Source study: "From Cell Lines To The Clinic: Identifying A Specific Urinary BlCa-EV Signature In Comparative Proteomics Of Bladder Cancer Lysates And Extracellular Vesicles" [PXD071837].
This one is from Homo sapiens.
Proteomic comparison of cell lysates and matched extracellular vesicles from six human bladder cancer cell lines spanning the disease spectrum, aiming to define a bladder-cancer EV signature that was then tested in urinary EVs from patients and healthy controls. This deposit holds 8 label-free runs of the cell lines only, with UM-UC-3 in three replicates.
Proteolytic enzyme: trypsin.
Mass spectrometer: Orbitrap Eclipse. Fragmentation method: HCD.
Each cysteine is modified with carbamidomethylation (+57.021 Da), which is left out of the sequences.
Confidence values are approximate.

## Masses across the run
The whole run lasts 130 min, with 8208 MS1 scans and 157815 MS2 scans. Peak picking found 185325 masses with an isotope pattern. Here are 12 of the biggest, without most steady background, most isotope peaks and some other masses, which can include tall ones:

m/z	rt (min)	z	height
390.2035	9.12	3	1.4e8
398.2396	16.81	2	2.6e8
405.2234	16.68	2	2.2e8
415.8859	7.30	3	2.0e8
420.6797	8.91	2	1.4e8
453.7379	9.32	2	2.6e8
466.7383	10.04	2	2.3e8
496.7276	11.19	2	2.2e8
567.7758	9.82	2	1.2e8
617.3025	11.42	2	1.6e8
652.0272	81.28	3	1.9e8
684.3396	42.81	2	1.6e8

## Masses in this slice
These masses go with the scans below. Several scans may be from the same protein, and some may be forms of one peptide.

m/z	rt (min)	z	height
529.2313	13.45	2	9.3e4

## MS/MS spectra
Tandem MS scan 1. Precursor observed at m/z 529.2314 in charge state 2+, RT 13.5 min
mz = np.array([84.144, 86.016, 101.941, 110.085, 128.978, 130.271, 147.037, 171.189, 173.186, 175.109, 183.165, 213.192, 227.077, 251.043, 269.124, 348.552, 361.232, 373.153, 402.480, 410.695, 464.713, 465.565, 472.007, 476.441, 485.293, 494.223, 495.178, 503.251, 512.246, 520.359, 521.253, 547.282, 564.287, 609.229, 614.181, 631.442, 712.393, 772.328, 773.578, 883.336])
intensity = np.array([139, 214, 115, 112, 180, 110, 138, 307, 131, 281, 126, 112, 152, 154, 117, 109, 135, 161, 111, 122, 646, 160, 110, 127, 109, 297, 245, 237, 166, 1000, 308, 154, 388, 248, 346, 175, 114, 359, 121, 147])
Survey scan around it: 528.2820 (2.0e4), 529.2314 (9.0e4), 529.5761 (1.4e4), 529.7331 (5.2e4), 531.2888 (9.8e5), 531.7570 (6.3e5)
Sequence: ERYDMMGR 0.99
Protein: Disintegrin and metalloproteinase domain-containing protein 9 (ADAM9, Q13443)
Fragment assignments:
269.12  b2-NH3
464.71  y7 2+
494.22  y4
609.23  y5
772.33  y6
883.34  b7

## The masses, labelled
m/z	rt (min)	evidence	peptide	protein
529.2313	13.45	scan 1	ERYDMMGR	ADAM9